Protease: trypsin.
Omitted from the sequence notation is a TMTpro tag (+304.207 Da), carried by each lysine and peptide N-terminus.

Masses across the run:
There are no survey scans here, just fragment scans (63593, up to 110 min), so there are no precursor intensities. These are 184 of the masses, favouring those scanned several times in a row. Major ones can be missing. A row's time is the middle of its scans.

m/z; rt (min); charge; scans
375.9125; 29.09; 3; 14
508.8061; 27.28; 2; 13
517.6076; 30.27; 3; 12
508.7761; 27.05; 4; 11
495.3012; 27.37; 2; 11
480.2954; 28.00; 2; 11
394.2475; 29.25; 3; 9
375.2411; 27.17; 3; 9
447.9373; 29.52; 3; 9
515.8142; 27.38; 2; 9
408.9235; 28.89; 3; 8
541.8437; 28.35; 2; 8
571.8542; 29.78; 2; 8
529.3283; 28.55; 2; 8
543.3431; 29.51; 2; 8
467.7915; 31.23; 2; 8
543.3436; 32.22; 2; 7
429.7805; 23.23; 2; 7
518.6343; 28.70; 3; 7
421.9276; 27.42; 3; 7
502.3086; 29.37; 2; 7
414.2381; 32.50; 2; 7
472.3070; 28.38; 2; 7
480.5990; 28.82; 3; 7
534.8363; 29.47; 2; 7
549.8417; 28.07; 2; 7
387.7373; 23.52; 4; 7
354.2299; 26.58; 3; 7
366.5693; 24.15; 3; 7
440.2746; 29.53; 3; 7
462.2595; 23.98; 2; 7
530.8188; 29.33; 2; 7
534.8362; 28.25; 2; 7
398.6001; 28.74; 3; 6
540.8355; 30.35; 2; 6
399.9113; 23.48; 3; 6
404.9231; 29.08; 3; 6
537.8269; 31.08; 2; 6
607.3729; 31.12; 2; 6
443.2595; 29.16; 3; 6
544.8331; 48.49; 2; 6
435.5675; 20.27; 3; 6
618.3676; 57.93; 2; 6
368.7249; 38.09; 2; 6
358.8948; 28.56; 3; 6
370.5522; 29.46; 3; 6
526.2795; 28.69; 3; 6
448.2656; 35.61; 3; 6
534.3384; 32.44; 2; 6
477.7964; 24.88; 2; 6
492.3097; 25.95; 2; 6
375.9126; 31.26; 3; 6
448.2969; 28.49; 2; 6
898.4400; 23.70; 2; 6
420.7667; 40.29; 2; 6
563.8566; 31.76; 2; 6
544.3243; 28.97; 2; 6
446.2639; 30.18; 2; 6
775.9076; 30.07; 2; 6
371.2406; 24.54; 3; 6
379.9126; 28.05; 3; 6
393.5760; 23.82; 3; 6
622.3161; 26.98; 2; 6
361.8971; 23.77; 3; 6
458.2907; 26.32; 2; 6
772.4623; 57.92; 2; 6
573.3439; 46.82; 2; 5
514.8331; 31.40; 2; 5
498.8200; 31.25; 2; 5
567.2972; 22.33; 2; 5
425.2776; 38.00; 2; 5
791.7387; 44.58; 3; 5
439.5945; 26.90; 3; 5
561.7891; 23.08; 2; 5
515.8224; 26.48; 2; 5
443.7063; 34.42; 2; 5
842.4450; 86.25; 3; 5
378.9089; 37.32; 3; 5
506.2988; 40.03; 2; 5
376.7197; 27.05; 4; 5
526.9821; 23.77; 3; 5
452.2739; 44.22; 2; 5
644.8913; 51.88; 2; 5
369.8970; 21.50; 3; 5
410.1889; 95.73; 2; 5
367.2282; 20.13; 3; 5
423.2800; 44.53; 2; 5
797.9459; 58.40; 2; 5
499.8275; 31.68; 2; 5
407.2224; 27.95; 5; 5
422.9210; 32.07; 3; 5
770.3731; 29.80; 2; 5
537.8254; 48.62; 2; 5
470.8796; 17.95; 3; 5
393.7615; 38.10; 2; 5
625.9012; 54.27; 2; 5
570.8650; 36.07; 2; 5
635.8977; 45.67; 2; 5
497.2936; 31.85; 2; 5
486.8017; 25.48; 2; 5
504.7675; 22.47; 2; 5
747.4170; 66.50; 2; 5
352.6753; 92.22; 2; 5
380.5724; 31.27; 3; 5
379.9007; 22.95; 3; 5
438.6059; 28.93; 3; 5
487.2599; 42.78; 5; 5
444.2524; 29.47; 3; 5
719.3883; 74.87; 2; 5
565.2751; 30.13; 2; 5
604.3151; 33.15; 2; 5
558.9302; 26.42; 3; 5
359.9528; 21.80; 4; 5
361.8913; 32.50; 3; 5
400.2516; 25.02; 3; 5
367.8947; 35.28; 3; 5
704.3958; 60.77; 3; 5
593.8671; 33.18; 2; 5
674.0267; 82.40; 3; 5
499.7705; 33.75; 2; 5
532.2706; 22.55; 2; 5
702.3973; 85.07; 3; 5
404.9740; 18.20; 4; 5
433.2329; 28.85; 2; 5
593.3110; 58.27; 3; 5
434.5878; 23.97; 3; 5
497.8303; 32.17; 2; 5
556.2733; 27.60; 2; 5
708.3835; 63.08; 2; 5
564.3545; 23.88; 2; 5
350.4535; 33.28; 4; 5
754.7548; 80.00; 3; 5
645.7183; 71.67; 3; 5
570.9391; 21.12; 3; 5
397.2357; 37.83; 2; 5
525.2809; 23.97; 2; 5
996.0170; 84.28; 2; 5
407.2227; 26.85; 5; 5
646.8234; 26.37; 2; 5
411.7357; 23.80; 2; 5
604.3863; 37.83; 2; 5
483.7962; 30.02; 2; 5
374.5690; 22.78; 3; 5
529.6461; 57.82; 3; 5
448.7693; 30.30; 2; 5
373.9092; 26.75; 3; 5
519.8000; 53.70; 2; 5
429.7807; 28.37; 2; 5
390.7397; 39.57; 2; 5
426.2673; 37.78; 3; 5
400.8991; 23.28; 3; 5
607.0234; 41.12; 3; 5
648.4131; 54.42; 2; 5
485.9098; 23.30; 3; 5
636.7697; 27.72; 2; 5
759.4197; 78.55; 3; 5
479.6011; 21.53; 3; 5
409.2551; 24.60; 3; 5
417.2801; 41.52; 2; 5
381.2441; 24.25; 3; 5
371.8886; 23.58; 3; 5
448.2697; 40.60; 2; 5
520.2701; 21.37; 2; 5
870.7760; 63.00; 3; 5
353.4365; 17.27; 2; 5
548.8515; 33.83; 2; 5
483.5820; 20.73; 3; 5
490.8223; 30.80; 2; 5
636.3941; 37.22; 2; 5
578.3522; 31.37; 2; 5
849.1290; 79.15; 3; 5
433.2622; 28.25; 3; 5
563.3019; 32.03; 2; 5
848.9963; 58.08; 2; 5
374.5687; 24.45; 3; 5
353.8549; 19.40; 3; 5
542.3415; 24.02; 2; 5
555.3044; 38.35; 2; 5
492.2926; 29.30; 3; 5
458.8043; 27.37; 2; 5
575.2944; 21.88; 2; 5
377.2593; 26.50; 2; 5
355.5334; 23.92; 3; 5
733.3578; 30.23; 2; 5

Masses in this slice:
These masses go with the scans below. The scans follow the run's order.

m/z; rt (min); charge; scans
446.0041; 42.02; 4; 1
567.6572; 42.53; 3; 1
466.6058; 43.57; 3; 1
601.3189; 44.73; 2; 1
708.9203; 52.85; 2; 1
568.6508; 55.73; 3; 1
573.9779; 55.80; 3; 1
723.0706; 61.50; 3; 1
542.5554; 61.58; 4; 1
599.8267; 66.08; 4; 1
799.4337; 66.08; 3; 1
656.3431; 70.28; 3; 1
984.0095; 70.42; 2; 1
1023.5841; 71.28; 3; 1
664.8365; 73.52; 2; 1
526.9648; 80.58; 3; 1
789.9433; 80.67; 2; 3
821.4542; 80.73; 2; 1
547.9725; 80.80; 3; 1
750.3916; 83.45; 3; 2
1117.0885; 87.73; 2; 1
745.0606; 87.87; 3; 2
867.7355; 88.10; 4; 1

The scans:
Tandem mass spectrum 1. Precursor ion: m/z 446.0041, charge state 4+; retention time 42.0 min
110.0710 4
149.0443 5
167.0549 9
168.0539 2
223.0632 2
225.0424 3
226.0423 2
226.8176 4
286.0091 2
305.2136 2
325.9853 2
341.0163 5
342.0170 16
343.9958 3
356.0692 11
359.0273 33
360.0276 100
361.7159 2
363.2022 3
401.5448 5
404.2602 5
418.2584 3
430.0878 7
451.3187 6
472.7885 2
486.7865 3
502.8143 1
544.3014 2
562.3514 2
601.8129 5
Ion assignments: 451.3187 -> y1+ | 361.7159 -> b3++ | 418.2584 -> b4++ | 486.7865 -> b5++ | 544.3014 -> b6++ | 363.2022 -> b6+++ | 601.8129 -> b7++ | 401.5448 -> b7+++ | 562.3514 -> y2-NH3+ | 110.0710 -> immonium H | 305.2136 -> intact tag
Likeliest peptide: RFNIHDDQK (prob. 0.90)

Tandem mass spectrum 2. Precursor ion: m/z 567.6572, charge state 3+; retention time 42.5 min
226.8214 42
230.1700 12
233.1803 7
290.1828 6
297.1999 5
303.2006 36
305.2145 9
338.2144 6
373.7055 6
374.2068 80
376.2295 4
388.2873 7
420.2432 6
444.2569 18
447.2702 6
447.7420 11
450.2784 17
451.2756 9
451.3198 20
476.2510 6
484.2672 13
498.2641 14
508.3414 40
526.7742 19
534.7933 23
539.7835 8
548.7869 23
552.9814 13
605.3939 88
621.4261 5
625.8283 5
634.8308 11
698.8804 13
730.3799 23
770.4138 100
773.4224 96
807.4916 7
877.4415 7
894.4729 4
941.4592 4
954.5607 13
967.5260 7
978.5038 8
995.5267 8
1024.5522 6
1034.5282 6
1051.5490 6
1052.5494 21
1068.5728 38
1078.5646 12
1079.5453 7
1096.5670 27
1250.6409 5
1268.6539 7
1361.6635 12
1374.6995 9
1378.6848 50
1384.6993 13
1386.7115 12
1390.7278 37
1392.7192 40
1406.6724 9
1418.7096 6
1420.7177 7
Ion assignments: 451.3198 -> y1+ | 508.3414 -> y2+ | 605.3939 -> y3+ | 303.2006 -> y3++ | 807.4916 -> y5+ | 954.5607 -> y6+ | 374.2068 -> b4++ | 894.4729 -> b5+ | 447.7420 -> b5++ | 995.5267 -> b6+ | 498.2641 -> b6++ | 1096.5670 -> b7+ | 548.7869 -> b7++ | 1250.6409 -> b9+ | 625.8283 -> b9++ | 1052.5494 -> y7-NH3+ | 526.7742 -> y7-NH3++ | 730.3799 -> b4-NH3+ | 877.4415 -> b5-NH3+ | 978.5038 -> b6-NH3+ | 1078.5646 -> b7-H2O+ | 1079.5453 -> b7-NH3+ | 539.7835 -> b7-H2O++ | 967.5260 -> a6+ | 1068.5728 -> a7+ | 305.2145 -> intact tag
Likeliest peptide: NRGDFTTPGK (prob. 0.99)

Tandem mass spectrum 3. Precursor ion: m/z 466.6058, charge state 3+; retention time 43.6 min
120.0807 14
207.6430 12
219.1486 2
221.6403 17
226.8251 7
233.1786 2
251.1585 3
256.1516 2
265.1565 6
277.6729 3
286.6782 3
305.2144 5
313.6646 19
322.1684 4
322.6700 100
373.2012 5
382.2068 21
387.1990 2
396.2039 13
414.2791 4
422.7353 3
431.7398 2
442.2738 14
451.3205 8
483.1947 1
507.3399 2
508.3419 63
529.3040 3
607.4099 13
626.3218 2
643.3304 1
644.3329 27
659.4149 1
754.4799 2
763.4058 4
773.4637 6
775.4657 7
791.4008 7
Ion assignments: 451.3205 -> y1+ | 508.3419 -> y2+ | 607.4099 -> y3+ | 754.4799 -> y4+ | 442.2738 -> b1+ | 221.6403 -> b1++ | 529.3040 -> b2+ | 265.1565 -> b2++ | 644.3329 -> b3+ | 322.6700 -> b3++ | 791.4008 -> b4+ | 396.2039 -> b4++ | 256.1516 -> b2-H2O++ | 626.3218 -> b3-H2O+ | 313.6646 -> b3-H2O++ | 387.1990 -> b4-H2O++ | 414.2791 -> a1+ | 763.4058 -> a4+ | 120.0807 -> immonium F | 305.2144 -> intact tag
Likeliest peptide: HSDFVGK (prob. 0.99)

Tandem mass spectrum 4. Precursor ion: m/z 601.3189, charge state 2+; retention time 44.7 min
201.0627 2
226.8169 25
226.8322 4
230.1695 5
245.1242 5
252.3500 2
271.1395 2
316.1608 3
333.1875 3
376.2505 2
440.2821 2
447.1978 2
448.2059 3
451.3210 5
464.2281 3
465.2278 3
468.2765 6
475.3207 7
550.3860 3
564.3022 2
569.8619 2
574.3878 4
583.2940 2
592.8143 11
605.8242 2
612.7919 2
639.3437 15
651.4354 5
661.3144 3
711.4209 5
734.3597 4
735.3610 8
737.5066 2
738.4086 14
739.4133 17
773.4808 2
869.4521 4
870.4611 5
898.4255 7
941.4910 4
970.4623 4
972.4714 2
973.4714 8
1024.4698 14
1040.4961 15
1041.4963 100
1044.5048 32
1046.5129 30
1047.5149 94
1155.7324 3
Ion assignments: 333.1875 -> y3+ | 464.2281 -> y4+ | 734.3597 -> y7+ | 468.2765 -> b1+ | 639.3437 -> b3+ | 738.4086 -> b4+ | 869.4521 -> b5+ | 245.1242 -> y2-NH3+ | 316.1608 -> y3-NH3+ | 447.1978 -> y4-NH3+ | 440.2821 -> a1+
Likeliest peptide: YGNVMASR (prob. 0.90)

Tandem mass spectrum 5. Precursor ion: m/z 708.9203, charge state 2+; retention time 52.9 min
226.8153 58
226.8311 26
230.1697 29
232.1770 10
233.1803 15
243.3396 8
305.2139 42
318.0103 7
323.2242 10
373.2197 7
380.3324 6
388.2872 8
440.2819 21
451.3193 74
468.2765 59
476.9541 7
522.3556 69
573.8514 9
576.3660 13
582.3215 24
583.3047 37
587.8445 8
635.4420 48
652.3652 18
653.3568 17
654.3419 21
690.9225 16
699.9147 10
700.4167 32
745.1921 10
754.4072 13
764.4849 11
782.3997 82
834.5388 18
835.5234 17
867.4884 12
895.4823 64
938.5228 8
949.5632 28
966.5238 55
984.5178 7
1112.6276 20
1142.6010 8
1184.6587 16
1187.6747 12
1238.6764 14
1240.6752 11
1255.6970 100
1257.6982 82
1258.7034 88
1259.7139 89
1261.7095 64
Ion assignments: 451.3193 -> y1+ | 522.3556 -> y2+ | 635.4420 -> y3+ | 764.4849 -> y4+ | 835.5234 -> y5+ | 949.5632 -> y6+ | 468.2765 -> b1+ | 582.3215 -> b2+ | 653.3568 -> b3+ | 782.3997 -> b4+ | 895.4823 -> b5+ | 966.5238 -> b6+ | 440.2819 -> a1+ | 754.4072 -> a4+ | 867.4884 -> a5+ | 938.5228 -> a6+ | 699.9147 -> p-H2O++ | 700.4167 -> p-NH3++ | 305.2139 -> intact tag
Likeliest peptide: YNAQ[+0.9840]LAK (prob. 0.80) or YN[+0.9840]AQLAK (prob. 0.20)

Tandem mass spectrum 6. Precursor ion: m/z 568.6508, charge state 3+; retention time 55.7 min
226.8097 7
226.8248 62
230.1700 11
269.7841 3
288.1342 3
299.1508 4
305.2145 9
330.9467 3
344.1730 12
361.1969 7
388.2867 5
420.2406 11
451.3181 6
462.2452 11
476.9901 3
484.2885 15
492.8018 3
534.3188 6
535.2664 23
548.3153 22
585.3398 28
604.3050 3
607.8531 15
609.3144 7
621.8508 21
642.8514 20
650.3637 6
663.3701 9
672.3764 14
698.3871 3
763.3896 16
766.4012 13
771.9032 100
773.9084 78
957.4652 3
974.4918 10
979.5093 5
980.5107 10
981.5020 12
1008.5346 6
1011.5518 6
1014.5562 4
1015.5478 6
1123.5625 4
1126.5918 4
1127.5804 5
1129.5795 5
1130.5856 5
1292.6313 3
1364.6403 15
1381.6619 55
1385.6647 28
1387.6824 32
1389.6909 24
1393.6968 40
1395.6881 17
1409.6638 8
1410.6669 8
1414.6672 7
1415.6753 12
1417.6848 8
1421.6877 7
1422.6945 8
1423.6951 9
Ion assignments: 361.1969 -> y2+ | 462.2452 -> y3+ | 609.3144 -> y4+ | 585.3398 -> y6++ | 642.8514 -> y7++ | 420.2406 -> b1+ | 535.2664 -> b2+ | 484.2885 -> b3++ | 548.3153 -> b4++ | 621.8508 -> b5++ | 672.3764 -> b6++ | 344.1730 -> y2-NH3+ | 663.3701 -> b6-H2O++ | 305.2145 -> intact tag
Likeliest peptide: DDKQFTWR (prob. 0.99)

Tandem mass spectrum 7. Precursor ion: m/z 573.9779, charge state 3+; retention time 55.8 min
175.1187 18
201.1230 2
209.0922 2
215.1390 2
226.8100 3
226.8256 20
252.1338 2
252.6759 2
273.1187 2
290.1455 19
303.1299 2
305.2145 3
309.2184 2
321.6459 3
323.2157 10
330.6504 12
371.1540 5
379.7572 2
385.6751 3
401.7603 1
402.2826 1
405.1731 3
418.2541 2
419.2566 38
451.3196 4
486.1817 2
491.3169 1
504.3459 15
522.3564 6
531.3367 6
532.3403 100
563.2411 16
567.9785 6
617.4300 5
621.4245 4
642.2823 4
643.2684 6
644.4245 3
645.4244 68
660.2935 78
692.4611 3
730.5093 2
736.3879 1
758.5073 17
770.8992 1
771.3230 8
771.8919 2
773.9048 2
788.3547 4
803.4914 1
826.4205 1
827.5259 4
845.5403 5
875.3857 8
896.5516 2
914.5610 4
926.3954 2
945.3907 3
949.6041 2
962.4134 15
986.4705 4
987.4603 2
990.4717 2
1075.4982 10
Ion assignments: 175.1187 -> y1+ | 290.1455 -> y2+ | 405.1731 -> y3+ | 563.2411 -> y5+ | 660.2935 -> y6+ | 330.6504 -> y6++ | 788.3547 -> y7+ | 875.3857 -> y8+ | 962.4134 -> y9+ | 1075.4982 -> y10+ | 419.2566 -> b1+ | 532.3403 -> b2+ | 645.4244 -> b3+ | 758.5073 -> b4+ | 845.5403 -> b5+ | 273.1187 -> y2-NH3+ | 642.2823 -> y6-H2O+ | 643.2684 -> y6-NH3+ | 321.6459 -> y6-H2O++ | 771.3230 -> y7-NH3+ | 385.6751 -> y7-H2O++ | 945.3907 -> y9-NH3+ | 827.5259 -> b5-H2O+ | 914.5610 -> b6-H2O+ | 504.3459 -> a2+ | 617.4300 -> a3+ | 730.5093 -> a4+ | 567.9785 -> p-H2O+++ | 201.1230 -> internal LS | 303.1299 -> internal SSQ | 371.1540 -> internal PGTD | 486.1817 -> internal PGTDD | 305.2145 -> intact tag
Likeliest peptide: NIILSSQPGTDDR (prob. 0.99)

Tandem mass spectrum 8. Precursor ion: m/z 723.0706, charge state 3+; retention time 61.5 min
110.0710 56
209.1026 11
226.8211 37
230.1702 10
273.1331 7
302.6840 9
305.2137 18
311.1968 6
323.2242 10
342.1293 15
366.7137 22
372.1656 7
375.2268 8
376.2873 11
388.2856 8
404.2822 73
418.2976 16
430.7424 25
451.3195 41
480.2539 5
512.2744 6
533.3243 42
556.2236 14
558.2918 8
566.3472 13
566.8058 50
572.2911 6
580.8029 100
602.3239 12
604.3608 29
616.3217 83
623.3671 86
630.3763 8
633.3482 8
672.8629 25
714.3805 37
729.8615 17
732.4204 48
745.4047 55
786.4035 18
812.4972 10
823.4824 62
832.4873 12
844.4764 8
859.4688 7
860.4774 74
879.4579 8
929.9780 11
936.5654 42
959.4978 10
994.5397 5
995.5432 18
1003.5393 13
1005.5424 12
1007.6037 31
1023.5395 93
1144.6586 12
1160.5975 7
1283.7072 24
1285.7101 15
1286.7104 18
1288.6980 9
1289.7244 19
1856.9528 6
Ion assignments: 451.3195 -> y1+ | 566.3472 -> y2+ | 623.3671 -> y3+ | 823.4824 -> y5+ | 936.5654 -> y6+ | 1007.6037 -> y7+ | 1144.6586 -> y8+ | 418.2976 -> b1+ | 533.3243 -> b2+ | 604.3608 -> b3+ | 732.4204 -> b4+ | 860.4774 -> b5+ | 1023.5395 -> b6+ | 1160.5975 -> b7+ | 580.8029 -> b7++ | 616.3217 -> b8++ | 672.8629 -> b9++ | 1289.7244 -> y9-H2O+ | 572.2911 -> b7-NH3++ | 714.3805 -> b10-H2O++ | 832.4873 -> a5+ | 995.5432 -> a6+ | 209.1026 -> internal HA | 372.1656 -> internal YHA | 110.0710 -> immonium H | 305.2137 -> intact tag
Likeliest peptide: LDAQQYHALTVGDK (prob. 0.99)

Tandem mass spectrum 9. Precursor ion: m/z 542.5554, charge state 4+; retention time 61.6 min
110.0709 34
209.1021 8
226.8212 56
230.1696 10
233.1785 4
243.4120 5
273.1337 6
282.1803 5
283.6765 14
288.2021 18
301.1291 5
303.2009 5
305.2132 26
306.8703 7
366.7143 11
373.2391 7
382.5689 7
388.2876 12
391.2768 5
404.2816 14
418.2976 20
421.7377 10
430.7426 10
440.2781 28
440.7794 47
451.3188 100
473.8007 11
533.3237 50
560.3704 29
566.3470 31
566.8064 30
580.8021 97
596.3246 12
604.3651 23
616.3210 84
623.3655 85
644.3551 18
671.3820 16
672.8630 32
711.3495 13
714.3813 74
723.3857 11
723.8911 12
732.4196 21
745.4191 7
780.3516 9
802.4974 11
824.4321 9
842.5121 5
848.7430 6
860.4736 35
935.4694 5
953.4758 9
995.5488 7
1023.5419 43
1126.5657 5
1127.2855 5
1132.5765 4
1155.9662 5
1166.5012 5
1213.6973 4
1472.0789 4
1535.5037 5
The same neutral mass as scan 8, in a different charge state and at about the same time. Recurring here: scan 8's b5+, b6+, b7++, b8++, b9++, y1+, y2+ and y3+.
Ion assignments: 451.3188 -> y1+ | 566.3470 -> y2+ | 283.6765 -> y2++ | 623.3655 -> y3+ | 418.2976 -> b1+ | 533.3237 -> b2+ | 604.3651 -> b3+ | 732.4196 -> b4+ | 860.4736 -> b5+ | 1023.5419 -> b6+ | 580.8021 -> b7++ | 616.3210 -> b8++ | 672.8630 -> b9++ | 723.3857 -> b10++ | 714.3813 -> b10-H2O++ | 995.5488 -> a6+ | 209.1021 -> internal HA | 273.1337 -> internal YH-CO | 301.1291 -> internal YH | 110.0709 -> immonium H | 305.2132 -> intact tag | 723.8911 -> b10++ isotope
Likeliest peptide: LDAQQYHALTVGDK (prob. 0.99)

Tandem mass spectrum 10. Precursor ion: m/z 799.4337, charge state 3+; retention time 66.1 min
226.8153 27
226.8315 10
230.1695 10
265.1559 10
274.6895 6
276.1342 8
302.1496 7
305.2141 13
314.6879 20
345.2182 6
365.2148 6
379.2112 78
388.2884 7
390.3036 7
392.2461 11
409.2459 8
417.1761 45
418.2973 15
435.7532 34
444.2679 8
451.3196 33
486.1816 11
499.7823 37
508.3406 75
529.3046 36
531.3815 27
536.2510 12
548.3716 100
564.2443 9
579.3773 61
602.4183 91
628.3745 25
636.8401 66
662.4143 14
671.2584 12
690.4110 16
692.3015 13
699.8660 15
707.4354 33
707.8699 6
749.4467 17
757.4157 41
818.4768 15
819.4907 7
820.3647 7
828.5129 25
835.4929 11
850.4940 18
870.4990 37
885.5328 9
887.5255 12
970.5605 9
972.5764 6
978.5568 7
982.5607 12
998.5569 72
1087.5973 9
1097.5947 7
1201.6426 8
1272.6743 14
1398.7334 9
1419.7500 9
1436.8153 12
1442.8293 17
Ion assignments: 451.3196 -> y1+ | 508.3406 -> y2+ | 579.3773 -> y3+ | 707.4354 -> y4+ | 835.4929 -> y5+ | 982.5607 -> y6+ | 1097.5947 -> y7+ | 1398.7334 -> y10+ | 699.8660 -> y10++ | 392.2461 -> b1+ | 529.3046 -> b2+ | 265.1559 -> b2++ | 628.3745 -> b3+ | 314.6879 -> b3++ | 757.4157 -> b4+ | 379.2112 -> b4++ | 870.4990 -> b5+ | 435.7532 -> b5++ | 998.5569 -> b6+ | 499.7823 -> b6++ | 707.8699 -> b10++ | 690.4110 -> y4-NH3+ | 970.5605 -> a6+ | 276.1342 -> internal FQ | 302.1496 -> internal PGF | 417.1761 -> internal PGFD | 564.2443 -> internal PGFDF | 692.3015 -> internal PGFDFQ | 305.2141 -> intact tag
Likeliest peptide: SHVELQPGFDFQQAGK (prob. 0.99)

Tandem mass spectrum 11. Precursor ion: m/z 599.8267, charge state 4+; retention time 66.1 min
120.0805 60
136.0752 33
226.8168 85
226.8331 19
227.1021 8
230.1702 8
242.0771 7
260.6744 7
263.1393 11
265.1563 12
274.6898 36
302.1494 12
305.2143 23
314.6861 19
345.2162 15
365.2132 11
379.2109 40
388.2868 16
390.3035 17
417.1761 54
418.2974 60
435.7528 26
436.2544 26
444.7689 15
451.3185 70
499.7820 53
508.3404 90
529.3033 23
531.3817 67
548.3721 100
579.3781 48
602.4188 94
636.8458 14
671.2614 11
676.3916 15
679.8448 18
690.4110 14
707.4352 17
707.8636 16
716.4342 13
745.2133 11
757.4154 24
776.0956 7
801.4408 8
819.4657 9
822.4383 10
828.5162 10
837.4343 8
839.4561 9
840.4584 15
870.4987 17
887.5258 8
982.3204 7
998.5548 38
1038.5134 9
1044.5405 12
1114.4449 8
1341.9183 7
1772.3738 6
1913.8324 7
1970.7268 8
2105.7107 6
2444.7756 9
The same neutral mass as scan 10, in a different charge state and at about the same time. Shared peaks include that scan's b5++, b6+, b6++, b10++, y1+, y2+, y3+ and y4+.
Ion assignments: 451.3185 -> y1+ | 508.3404 -> y2+ | 579.3781 -> y3+ | 707.4352 -> y4+ | 529.3033 -> b2+ | 265.1563 -> b2++ | 314.6861 -> b3++ | 757.4154 -> b4+ | 379.2109 -> b4++ | 870.4987 -> b5+ | 435.7528 -> b5++ | 998.5548 -> b6+ | 499.7820 -> b6++ | 707.8636 -> b10++ | 690.4110 -> y4-NH3+ | 302.1494 -> internal PGF | 417.1761 -> internal PGFD | 120.0805 -> immonium F | 305.2143 -> intact tag | 436.2544 -> b5++ isotope
Likeliest peptide: SHVELQPGFDFQQAGK (prob. 0.99)

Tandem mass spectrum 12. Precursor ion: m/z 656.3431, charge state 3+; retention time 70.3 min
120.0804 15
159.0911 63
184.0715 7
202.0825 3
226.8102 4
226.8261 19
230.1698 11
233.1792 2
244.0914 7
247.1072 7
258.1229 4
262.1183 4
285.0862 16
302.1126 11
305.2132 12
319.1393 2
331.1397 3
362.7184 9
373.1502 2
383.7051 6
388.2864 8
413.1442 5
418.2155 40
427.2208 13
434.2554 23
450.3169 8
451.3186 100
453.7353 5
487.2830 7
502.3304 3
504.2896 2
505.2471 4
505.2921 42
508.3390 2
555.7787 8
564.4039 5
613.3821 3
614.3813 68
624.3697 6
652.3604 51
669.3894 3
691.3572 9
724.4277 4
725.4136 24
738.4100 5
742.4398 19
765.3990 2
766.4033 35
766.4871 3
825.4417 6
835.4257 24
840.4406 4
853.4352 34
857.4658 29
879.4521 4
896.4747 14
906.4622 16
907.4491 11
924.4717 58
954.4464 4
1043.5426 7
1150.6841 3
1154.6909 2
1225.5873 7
Ion assignments: 451.3186 -> y1+ | 614.3813 -> y2+ | 742.4398 -> y3+ | 857.4658 -> y4+ | 1043.5426 -> y5+ | 434.2554 -> b1+ | 505.2921 -> b2+ | 652.3604 -> b3+ | 766.4033 -> b4+ | 853.4352 -> b5+ | 924.4717 -> b6+ | 1225.5873 -> b8+ | 724.4277 -> y3-H2O+ | 725.4136 -> y3-NH3+ | 840.4406 -> y4-NH3+ | 487.2830 -> b2-H2O+ | 835.4257 -> b5-H2O+ | 906.4622 -> b6-H2O+ | 907.4491 -> b6-NH3+ | 624.3697 -> a3+ | 738.4100 -> a4+ | 825.4417 -> a5+ | 896.4747 -> a6+ | 184.0715 -> internal NS-H2O | 202.0825 -> internal NS | 244.0914 -> internal DQ | 258.1229 -> internal AW | 262.1183 -> internal FN | 302.1126 -> internal WD | 373.1502 -> internal AWD | 120.0804 -> immonium F | 159.0911 -> immonium W | 305.2132 -> intact tag
Likeliest peptide: EAFNSAWDQYK (prob. 0.99)

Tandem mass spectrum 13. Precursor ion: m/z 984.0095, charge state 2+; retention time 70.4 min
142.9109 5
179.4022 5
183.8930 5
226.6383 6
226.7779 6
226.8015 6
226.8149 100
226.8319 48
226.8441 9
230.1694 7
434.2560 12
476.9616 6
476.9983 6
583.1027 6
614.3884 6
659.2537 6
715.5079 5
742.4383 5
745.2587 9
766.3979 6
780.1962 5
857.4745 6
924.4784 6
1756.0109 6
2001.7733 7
Same neutral mass as scan 12, at another charge and at about the same time. Shared peaks include that scan's b1+, b4+, b6+, y2+, y3+ and y4+.
Ion assignments: 614.3884 -> y2+ | 742.4383 -> y3+ | 857.4745 -> y4+ | 434.2560 -> b1+ | 766.3979 -> b4+ | 924.4784 -> b6+
Likeliest peptide: EAFNSAWDQYK (prob. 0.90)

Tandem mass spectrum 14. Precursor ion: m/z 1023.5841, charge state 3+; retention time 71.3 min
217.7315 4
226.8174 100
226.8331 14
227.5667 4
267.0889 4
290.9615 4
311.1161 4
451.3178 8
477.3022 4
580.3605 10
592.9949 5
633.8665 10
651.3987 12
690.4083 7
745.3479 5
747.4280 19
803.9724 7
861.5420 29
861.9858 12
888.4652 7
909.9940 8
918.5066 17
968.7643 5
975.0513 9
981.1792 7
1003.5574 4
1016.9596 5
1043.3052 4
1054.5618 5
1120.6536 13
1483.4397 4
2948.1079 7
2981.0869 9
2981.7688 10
Ion assignments: 451.3178 -> y1+ | 580.3605 -> y2+ | 651.3987 -> y3+ | 861.5420 -> y5+ | 1120.6536 -> y8+ | 477.3022 -> b3++ | 633.8665 -> b6++ | 690.4083 -> b7++ | 747.4280 -> b8++ | 803.9724 -> b9++ | 918.5066 -> b11++ | 975.0513 -> b12++ | 1003.5574 -> b13++ | 909.9940 -> b11-NH3++
Likeliest peptide: TKDGQQLNLDNIGTTPLAEK (prob. 0.99)

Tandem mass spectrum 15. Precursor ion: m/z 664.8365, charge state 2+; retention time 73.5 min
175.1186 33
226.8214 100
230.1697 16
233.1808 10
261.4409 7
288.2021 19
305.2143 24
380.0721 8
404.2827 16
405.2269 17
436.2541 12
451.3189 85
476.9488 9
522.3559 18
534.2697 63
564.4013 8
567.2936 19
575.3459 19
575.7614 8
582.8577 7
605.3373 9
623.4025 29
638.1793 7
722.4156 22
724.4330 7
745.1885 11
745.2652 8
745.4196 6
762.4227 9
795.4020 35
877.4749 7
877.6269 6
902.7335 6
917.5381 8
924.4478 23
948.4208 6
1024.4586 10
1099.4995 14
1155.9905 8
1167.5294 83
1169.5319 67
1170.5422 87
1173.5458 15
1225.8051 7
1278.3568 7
Ion assignments: 175.1186 -> y1+ | 405.2269 -> y3+ | 534.2697 -> y4+ | 436.2541 -> b1+ | 567.2936 -> b2+ | 795.4020 -> b4+ | 924.4478 -> b5+ | 305.2143 -> intact tag
Likeliest peptide: MMLDEMVR (prob. 0.80) or none of these (prob. 0.20)

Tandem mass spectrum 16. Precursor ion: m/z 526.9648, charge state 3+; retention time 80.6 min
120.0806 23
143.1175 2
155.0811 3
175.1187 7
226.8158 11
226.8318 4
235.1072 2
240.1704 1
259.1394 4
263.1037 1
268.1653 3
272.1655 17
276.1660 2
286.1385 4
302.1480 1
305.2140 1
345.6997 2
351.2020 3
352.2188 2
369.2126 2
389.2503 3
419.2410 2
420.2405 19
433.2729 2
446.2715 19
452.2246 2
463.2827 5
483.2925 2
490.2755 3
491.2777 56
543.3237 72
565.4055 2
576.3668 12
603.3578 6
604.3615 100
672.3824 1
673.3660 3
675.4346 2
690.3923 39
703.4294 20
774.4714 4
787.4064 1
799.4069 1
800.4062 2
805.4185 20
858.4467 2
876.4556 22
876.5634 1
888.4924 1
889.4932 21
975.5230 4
Ion assignments: 175.1187 -> y1+ | 276.1660 -> y2+ | 389.2503 -> y3+ | 446.2715 -> y4+ | 543.3237 -> y5+ | 272.1655 -> y5++ | 690.3923 -> y6+ | 345.6997 -> y6++ | 805.4185 -> y7+ | 876.4556 -> y8+ | 975.5230 -> y9+ | 420.2405 -> b1+ | 491.2777 -> b2+ | 604.3615 -> b3+ | 703.4294 -> b4+ | 774.4714 -> b5+ | 889.4932 -> b6+ | 259.1394 -> y2-NH3+ | 672.3824 -> y6-H2O+ | 673.3660 -> y6-NH3+ | 787.4064 -> y7-H2O+ | 858.4467 -> y8-H2O+ | 463.2827 -> a2+ | 576.3668 -> a3+ | 675.4346 -> a4+ | 155.0811 -> internal PG | 235.1072 -> internal DF-CO | 263.1037 -> internal DF | 268.1653 -> internal PGL | 286.1385 -> internal VAD | 302.1480 -> internal FPG | 369.2126 -> internal PGLT | 120.0806 -> immonium F | 305.2140 -> intact tag
Likeliest peptide: DALVADFPGLTR (prob. 0.99)

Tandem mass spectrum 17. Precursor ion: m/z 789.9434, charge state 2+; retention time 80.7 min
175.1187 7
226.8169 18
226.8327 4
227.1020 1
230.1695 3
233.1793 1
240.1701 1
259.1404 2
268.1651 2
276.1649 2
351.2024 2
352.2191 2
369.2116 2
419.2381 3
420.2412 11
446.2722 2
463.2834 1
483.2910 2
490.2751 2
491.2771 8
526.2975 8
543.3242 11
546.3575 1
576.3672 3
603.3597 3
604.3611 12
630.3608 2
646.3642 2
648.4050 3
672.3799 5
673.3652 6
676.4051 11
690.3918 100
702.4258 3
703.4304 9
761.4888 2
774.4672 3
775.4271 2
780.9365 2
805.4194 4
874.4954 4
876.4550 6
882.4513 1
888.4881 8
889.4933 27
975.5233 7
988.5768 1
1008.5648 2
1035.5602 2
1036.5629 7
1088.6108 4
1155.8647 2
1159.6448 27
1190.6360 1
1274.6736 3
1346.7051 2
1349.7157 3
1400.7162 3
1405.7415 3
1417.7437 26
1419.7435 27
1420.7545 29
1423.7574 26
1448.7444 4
Same neutral mass as scan 16, in a different charge state and at about the same time. The peaks in common include that scan's y1+, y2+, y4+, y5+, y6+, y7+, y8+ and y9+.
Ion assignments: 175.1187 -> y1+ | 276.1649 -> y2+ | 446.2722 -> y4+ | 543.3242 -> y5+ | 690.3918 -> y6+ | 805.4194 -> y7+ | 876.4550 -> y8+ | 975.5233 -> y9+ | 1088.6108 -> y10+ | 1159.6448 -> y11+ | 420.2412 -> b1+ | 491.2771 -> b2+ | 604.3611 -> b3+ | 703.4304 -> b4+ | 774.4672 -> b5+ | 889.4933 -> b6+ | 1036.5629 -> b7+ | 1190.6360 -> b9+ | 259.1404 -> y2-NH3+ | 526.2975 -> y5-NH3+ | 672.3799 -> y6-H2O+ | 673.3652 -> y6-NH3+ | 463.2834 -> a2+ | 576.3672 -> a3+ | 1008.5648 -> a7+ | 780.9365 -> p-H2O++ | 268.1651 -> internal PGL | 369.2116 -> internal PGLT
Likeliest peptide: DALVADFPGLTR (prob. 0.99)

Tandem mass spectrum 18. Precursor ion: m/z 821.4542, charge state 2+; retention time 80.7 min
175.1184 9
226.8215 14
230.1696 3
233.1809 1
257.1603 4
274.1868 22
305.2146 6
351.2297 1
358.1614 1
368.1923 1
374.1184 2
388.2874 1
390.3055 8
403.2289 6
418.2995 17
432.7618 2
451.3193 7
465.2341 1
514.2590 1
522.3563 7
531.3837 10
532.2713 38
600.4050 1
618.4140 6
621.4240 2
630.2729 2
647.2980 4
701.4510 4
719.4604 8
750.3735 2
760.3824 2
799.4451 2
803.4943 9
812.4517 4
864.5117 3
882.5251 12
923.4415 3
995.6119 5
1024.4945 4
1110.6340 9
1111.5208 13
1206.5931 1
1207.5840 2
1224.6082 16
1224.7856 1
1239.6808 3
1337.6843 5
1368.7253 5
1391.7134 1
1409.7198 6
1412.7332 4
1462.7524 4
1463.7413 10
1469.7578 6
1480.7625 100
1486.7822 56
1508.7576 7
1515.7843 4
Ion assignments: 175.1184 -> y1+ | 274.1868 -> y2+ | 403.2289 -> y3+ | 532.2713 -> y4+ | 647.2980 -> y5+ | 760.3824 -> y6+ | 923.4415 -> y7+ | 1024.4945 -> y8+ | 1111.5208 -> y9+ | 1224.6082 -> y10+ | 418.2995 -> b1+ | 531.3837 -> b2+ | 618.4140 -> b3+ | 719.4604 -> b4+ | 882.5251 -> b5+ | 995.6119 -> b6+ | 1110.6340 -> b7+ | 1239.6808 -> b8+ | 1368.7253 -> b9+ | 257.1603 -> y2-NH3+ | 514.2590 -> y4-H2O+ | 630.2729 -> y5-NH3+ | 1206.5931 -> y10-H2O+ | 1207.5840 -> y10-NH3+ | 600.4050 -> b3-H2O+ | 701.4510 -> b4-H2O+ | 864.5117 -> b5-H2O+ | 390.3055 -> a1+ | 812.4517 -> p-H2O++ | 358.1614 -> internal IDE | 374.1184 -> internal DEE | 465.2341 -> internal LSTY | 305.2146 -> intact tag
Likeliest peptide: LLSTYIDEEVR (prob. 0.99)

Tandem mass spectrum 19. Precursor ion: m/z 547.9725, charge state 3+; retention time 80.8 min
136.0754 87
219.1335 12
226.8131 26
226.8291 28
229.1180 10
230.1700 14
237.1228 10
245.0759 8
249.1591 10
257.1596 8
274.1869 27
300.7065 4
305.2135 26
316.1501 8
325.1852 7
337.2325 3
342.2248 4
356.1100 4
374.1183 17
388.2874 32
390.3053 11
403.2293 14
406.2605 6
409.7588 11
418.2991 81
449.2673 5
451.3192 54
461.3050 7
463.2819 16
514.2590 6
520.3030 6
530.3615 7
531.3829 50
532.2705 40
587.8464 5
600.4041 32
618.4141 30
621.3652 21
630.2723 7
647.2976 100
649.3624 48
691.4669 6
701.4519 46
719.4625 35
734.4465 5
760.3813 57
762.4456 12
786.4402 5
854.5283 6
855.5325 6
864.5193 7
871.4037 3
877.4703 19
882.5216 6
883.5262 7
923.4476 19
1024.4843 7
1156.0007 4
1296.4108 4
The same neutral mass as scan 18, in a different charge state and at about the same time. Recurring here: that scan's b5+, y2+, y3+, y4+, y5+, y6+, y7+ and y8+.
Ion assignments: 274.1869 -> y2+ | 403.2293 -> y3+ | 532.2705 -> y4+ | 647.2976 -> y5+ | 760.3813 -> y6+ | 923.4476 -> y7+ | 1024.4843 -> y8+ | 418.2991 -> b1+ | 531.3829 -> b2+ | 618.4141 -> b3+ | 719.4625 -> b4+ | 882.5216 -> b5+ | 257.1596 -> y2-NH3+ | 514.2590 -> y4-H2O+ | 630.2723 -> y5-NH3+ | 600.4041 -> b3-H2O+ | 701.4519 -> b4-H2O+ | 864.5193 -> b5-H2O+ | 390.3053 -> a1+ | 691.4669 -> a4+ | 854.5283 -> a5+ | 229.1180 -> internal ID | 245.0759 -> internal DE | 356.1100 -> internal DEE-H2O | 374.1183 -> internal DEE | 136.0754 -> immonium Y | 305.2135 -> intact tag | 855.5325 -> a5+ isotope
Likeliest peptide: LLSTYIDEEVR (prob. 0.99)

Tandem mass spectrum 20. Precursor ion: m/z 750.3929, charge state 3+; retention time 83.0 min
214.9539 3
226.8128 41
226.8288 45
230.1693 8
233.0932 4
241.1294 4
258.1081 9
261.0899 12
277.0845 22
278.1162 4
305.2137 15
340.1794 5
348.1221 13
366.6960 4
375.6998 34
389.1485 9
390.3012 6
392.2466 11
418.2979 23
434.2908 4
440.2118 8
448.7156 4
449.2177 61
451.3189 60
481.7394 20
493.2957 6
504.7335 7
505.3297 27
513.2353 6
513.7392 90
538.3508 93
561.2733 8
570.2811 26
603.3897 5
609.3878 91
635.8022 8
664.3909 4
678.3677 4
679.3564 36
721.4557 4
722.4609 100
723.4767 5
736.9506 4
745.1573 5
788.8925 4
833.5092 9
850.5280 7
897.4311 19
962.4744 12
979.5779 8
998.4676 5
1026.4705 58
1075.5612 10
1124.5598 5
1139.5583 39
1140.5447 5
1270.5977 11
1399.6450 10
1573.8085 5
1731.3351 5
Ion assignments: 451.3189 -> y1+ | 538.3508 -> y2+ | 609.3878 -> y3+ | 850.5280 -> y5+ | 979.5779 -> y6+ | 392.2466 -> b1+ | 493.2957 -> b2+ | 679.3564 -> b4+ | 897.4311 -> b6+ | 1026.4705 -> b7+ | 1139.5583 -> b8+ | 1270.5977 -> b9+ | 1399.6450 -> b10+ | 434.2908 -> y1-NH3+ | 833.5092 -> y5-NH3+ | 962.4744 -> b7-CH4SO+ | 1075.5612 -> b8-CH4SO+ | 233.0932 -> internal ME-CO | 258.1081 -> internal EQ | 261.0899 -> internal ME | 277.0845 -> internal M[+15.9949]E | 348.1221 -> internal EAM[+15.9949] | 389.1485 -> internal MEQ | 305.2137 -> intact tag
Likeliest peptide: STGEAM[+15.9949]ELMEQLASK (prob. 0.99)

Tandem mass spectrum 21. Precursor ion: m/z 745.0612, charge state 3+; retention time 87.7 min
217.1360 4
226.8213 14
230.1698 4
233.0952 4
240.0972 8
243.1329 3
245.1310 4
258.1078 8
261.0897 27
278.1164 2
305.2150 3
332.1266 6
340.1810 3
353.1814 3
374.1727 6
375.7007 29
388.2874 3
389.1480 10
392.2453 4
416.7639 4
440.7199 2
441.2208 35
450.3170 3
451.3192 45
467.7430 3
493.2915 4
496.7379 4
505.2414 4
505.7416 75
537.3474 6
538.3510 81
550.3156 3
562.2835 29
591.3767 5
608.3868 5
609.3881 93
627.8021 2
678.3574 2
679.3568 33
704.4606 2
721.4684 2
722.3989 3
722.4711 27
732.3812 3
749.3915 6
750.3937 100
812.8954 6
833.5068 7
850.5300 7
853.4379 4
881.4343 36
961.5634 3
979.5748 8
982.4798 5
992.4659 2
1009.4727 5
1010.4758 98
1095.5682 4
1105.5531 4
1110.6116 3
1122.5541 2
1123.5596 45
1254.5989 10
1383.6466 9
Compared with scan 20, this peptide measures about 16.00 Da lighter. The peaks in common include that scan's b1+, b2+, b4+, y1+, y2+, y3+, y5+ and y6+. Moved by the same mass: that scan's b6+ to 881.4343, b7+ to 1010.4758, b8+ to 1123.5596, b9+ to 1254.5989, b10+ to 1383.6466.
Ion assignments: 451.3192 -> y1+ | 538.3510 -> y2+ | 609.3881 -> y3+ | 722.4711 -> y4+ | 850.5300 -> y5+ | 979.5748 -> y6+ | 1110.6116 -> y7+ | 392.2453 -> b1+ | 493.2915 -> b2+ | 550.3156 -> b3+ | 679.3568 -> b4+ | 750.3937 -> b5+ | 881.4343 -> b6+ | 1010.4758 -> b7+ | 1123.5596 -> b8+ | 1254.5989 -> b9+ | 1383.6466 -> b10+ | 591.3767 -> y3-H2O+ | 704.4606 -> y4-H2O+ | 833.5068 -> y5-NH3+ | 416.7639 -> y5-H2O++ | 961.5634 -> y6-H2O+ | 732.3812 -> b5-H2O+ | 992.4659 -> b7-H2O+ | 1105.5531 -> b8-H2O+ | 722.3989 -> a5+ | 853.4379 -> a6+ | 982.4798 -> a7+ | 1095.5682 -> a8+ | 217.1360 -> internal LM-CO | 233.0952 -> internal ME-CO | 240.0972 -> internal EQ-H2O | 243.1329 -> internal EL | 245.1310 -> internal LM | 258.1078 -> internal EQ | 261.0897 -> internal ME | 332.1266 -> internal EAM | 374.1727 -> internal MEL | 389.1480 -> internal MEQ | 305.2150 -> intact tag
Likeliest peptide: STGEAMELMEQLASK (prob. 0.99)

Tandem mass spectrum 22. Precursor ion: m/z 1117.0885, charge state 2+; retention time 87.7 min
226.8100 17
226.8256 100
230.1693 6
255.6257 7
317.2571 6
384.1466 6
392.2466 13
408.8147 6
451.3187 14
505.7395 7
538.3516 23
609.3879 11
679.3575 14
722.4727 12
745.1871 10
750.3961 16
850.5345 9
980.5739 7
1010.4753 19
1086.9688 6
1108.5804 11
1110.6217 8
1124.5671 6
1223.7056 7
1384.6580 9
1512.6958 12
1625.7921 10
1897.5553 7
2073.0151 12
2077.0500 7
Same neutral mass as scan 21, in a different charge state and at about the same time. Recurring here: scan 21's b5+, b7+, y1+, y2+, y3+, y4+, y5+ and y7+.
Ion assignments: 451.3187 -> y1+ | 538.3516 -> y2+ | 609.3879 -> y3+ | 722.4727 -> y4+ | 850.5345 -> y5+ | 1110.6217 -> y7+ | 1223.7056 -> y8+ | 392.2466 -> b1+ | 679.3575 -> b4+ | 750.3961 -> b5+ | 1010.4753 -> b7+ | 1108.5804 -> p-NH3++
Likeliest peptide: STGEAMELMEQLASK (prob. 0.99)

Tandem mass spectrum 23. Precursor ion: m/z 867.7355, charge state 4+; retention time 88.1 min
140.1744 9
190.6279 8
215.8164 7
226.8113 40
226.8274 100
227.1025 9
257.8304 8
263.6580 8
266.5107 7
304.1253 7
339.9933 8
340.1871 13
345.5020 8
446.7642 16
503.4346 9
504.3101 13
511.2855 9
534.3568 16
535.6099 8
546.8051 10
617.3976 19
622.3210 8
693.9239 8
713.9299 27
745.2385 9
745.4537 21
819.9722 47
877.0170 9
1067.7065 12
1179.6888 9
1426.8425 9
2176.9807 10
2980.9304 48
Ion assignments: 1067.7065 -> y4+ | 534.3568 -> y4++ | 1426.8425 -> y7+ | 713.9299 -> y7++ | 819.9722 -> y9++ | 504.3101 -> b3+ | 617.3976 -> b4+ | 745.4537 -> b5+ | 340.1871 -> internal PEI
Likeliest peptide: AGAIQFEAVDAPEIIPDPFDPSKK (prob. 0.90)

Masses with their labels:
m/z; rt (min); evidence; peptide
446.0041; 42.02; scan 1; RFNIHDDQK
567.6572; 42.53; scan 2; NRGDFTTPGK
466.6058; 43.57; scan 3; HSDFVGK
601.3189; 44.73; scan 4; YGNVMASR
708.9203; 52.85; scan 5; YNAQ[+0.9840]LAK (site uncertain)
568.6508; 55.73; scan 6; DDKQFTWR
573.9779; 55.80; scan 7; NIILSSQPGTDDR
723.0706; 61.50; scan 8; LDAQQYHALTVGDK
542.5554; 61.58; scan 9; LDAQQYHALTVGDK
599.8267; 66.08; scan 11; SHVELQPGFDFQQAGK
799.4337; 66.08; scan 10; SHVELQPGFDFQQAGK
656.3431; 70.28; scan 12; EAFNSAWDQYK
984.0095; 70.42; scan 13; EAFNSAWDQYK
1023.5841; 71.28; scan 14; TKDGQQLNLDNIGTTPLAEK
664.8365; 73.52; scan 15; MMLDEMVR (uncertain)
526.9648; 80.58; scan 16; DALVADFPGLTR
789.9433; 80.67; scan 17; DALVADFPGLTR
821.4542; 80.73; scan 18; LLSTYIDEEVR
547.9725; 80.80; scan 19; LLSTYIDEEVR
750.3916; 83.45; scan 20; STGEAM[+15.9949]ELMEQLASK
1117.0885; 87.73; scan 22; STGEAMELMEQLASK
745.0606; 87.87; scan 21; STGEAMELMEQLASK
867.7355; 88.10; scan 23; AGAIQFEAVDAPEIIPDPFDPSKK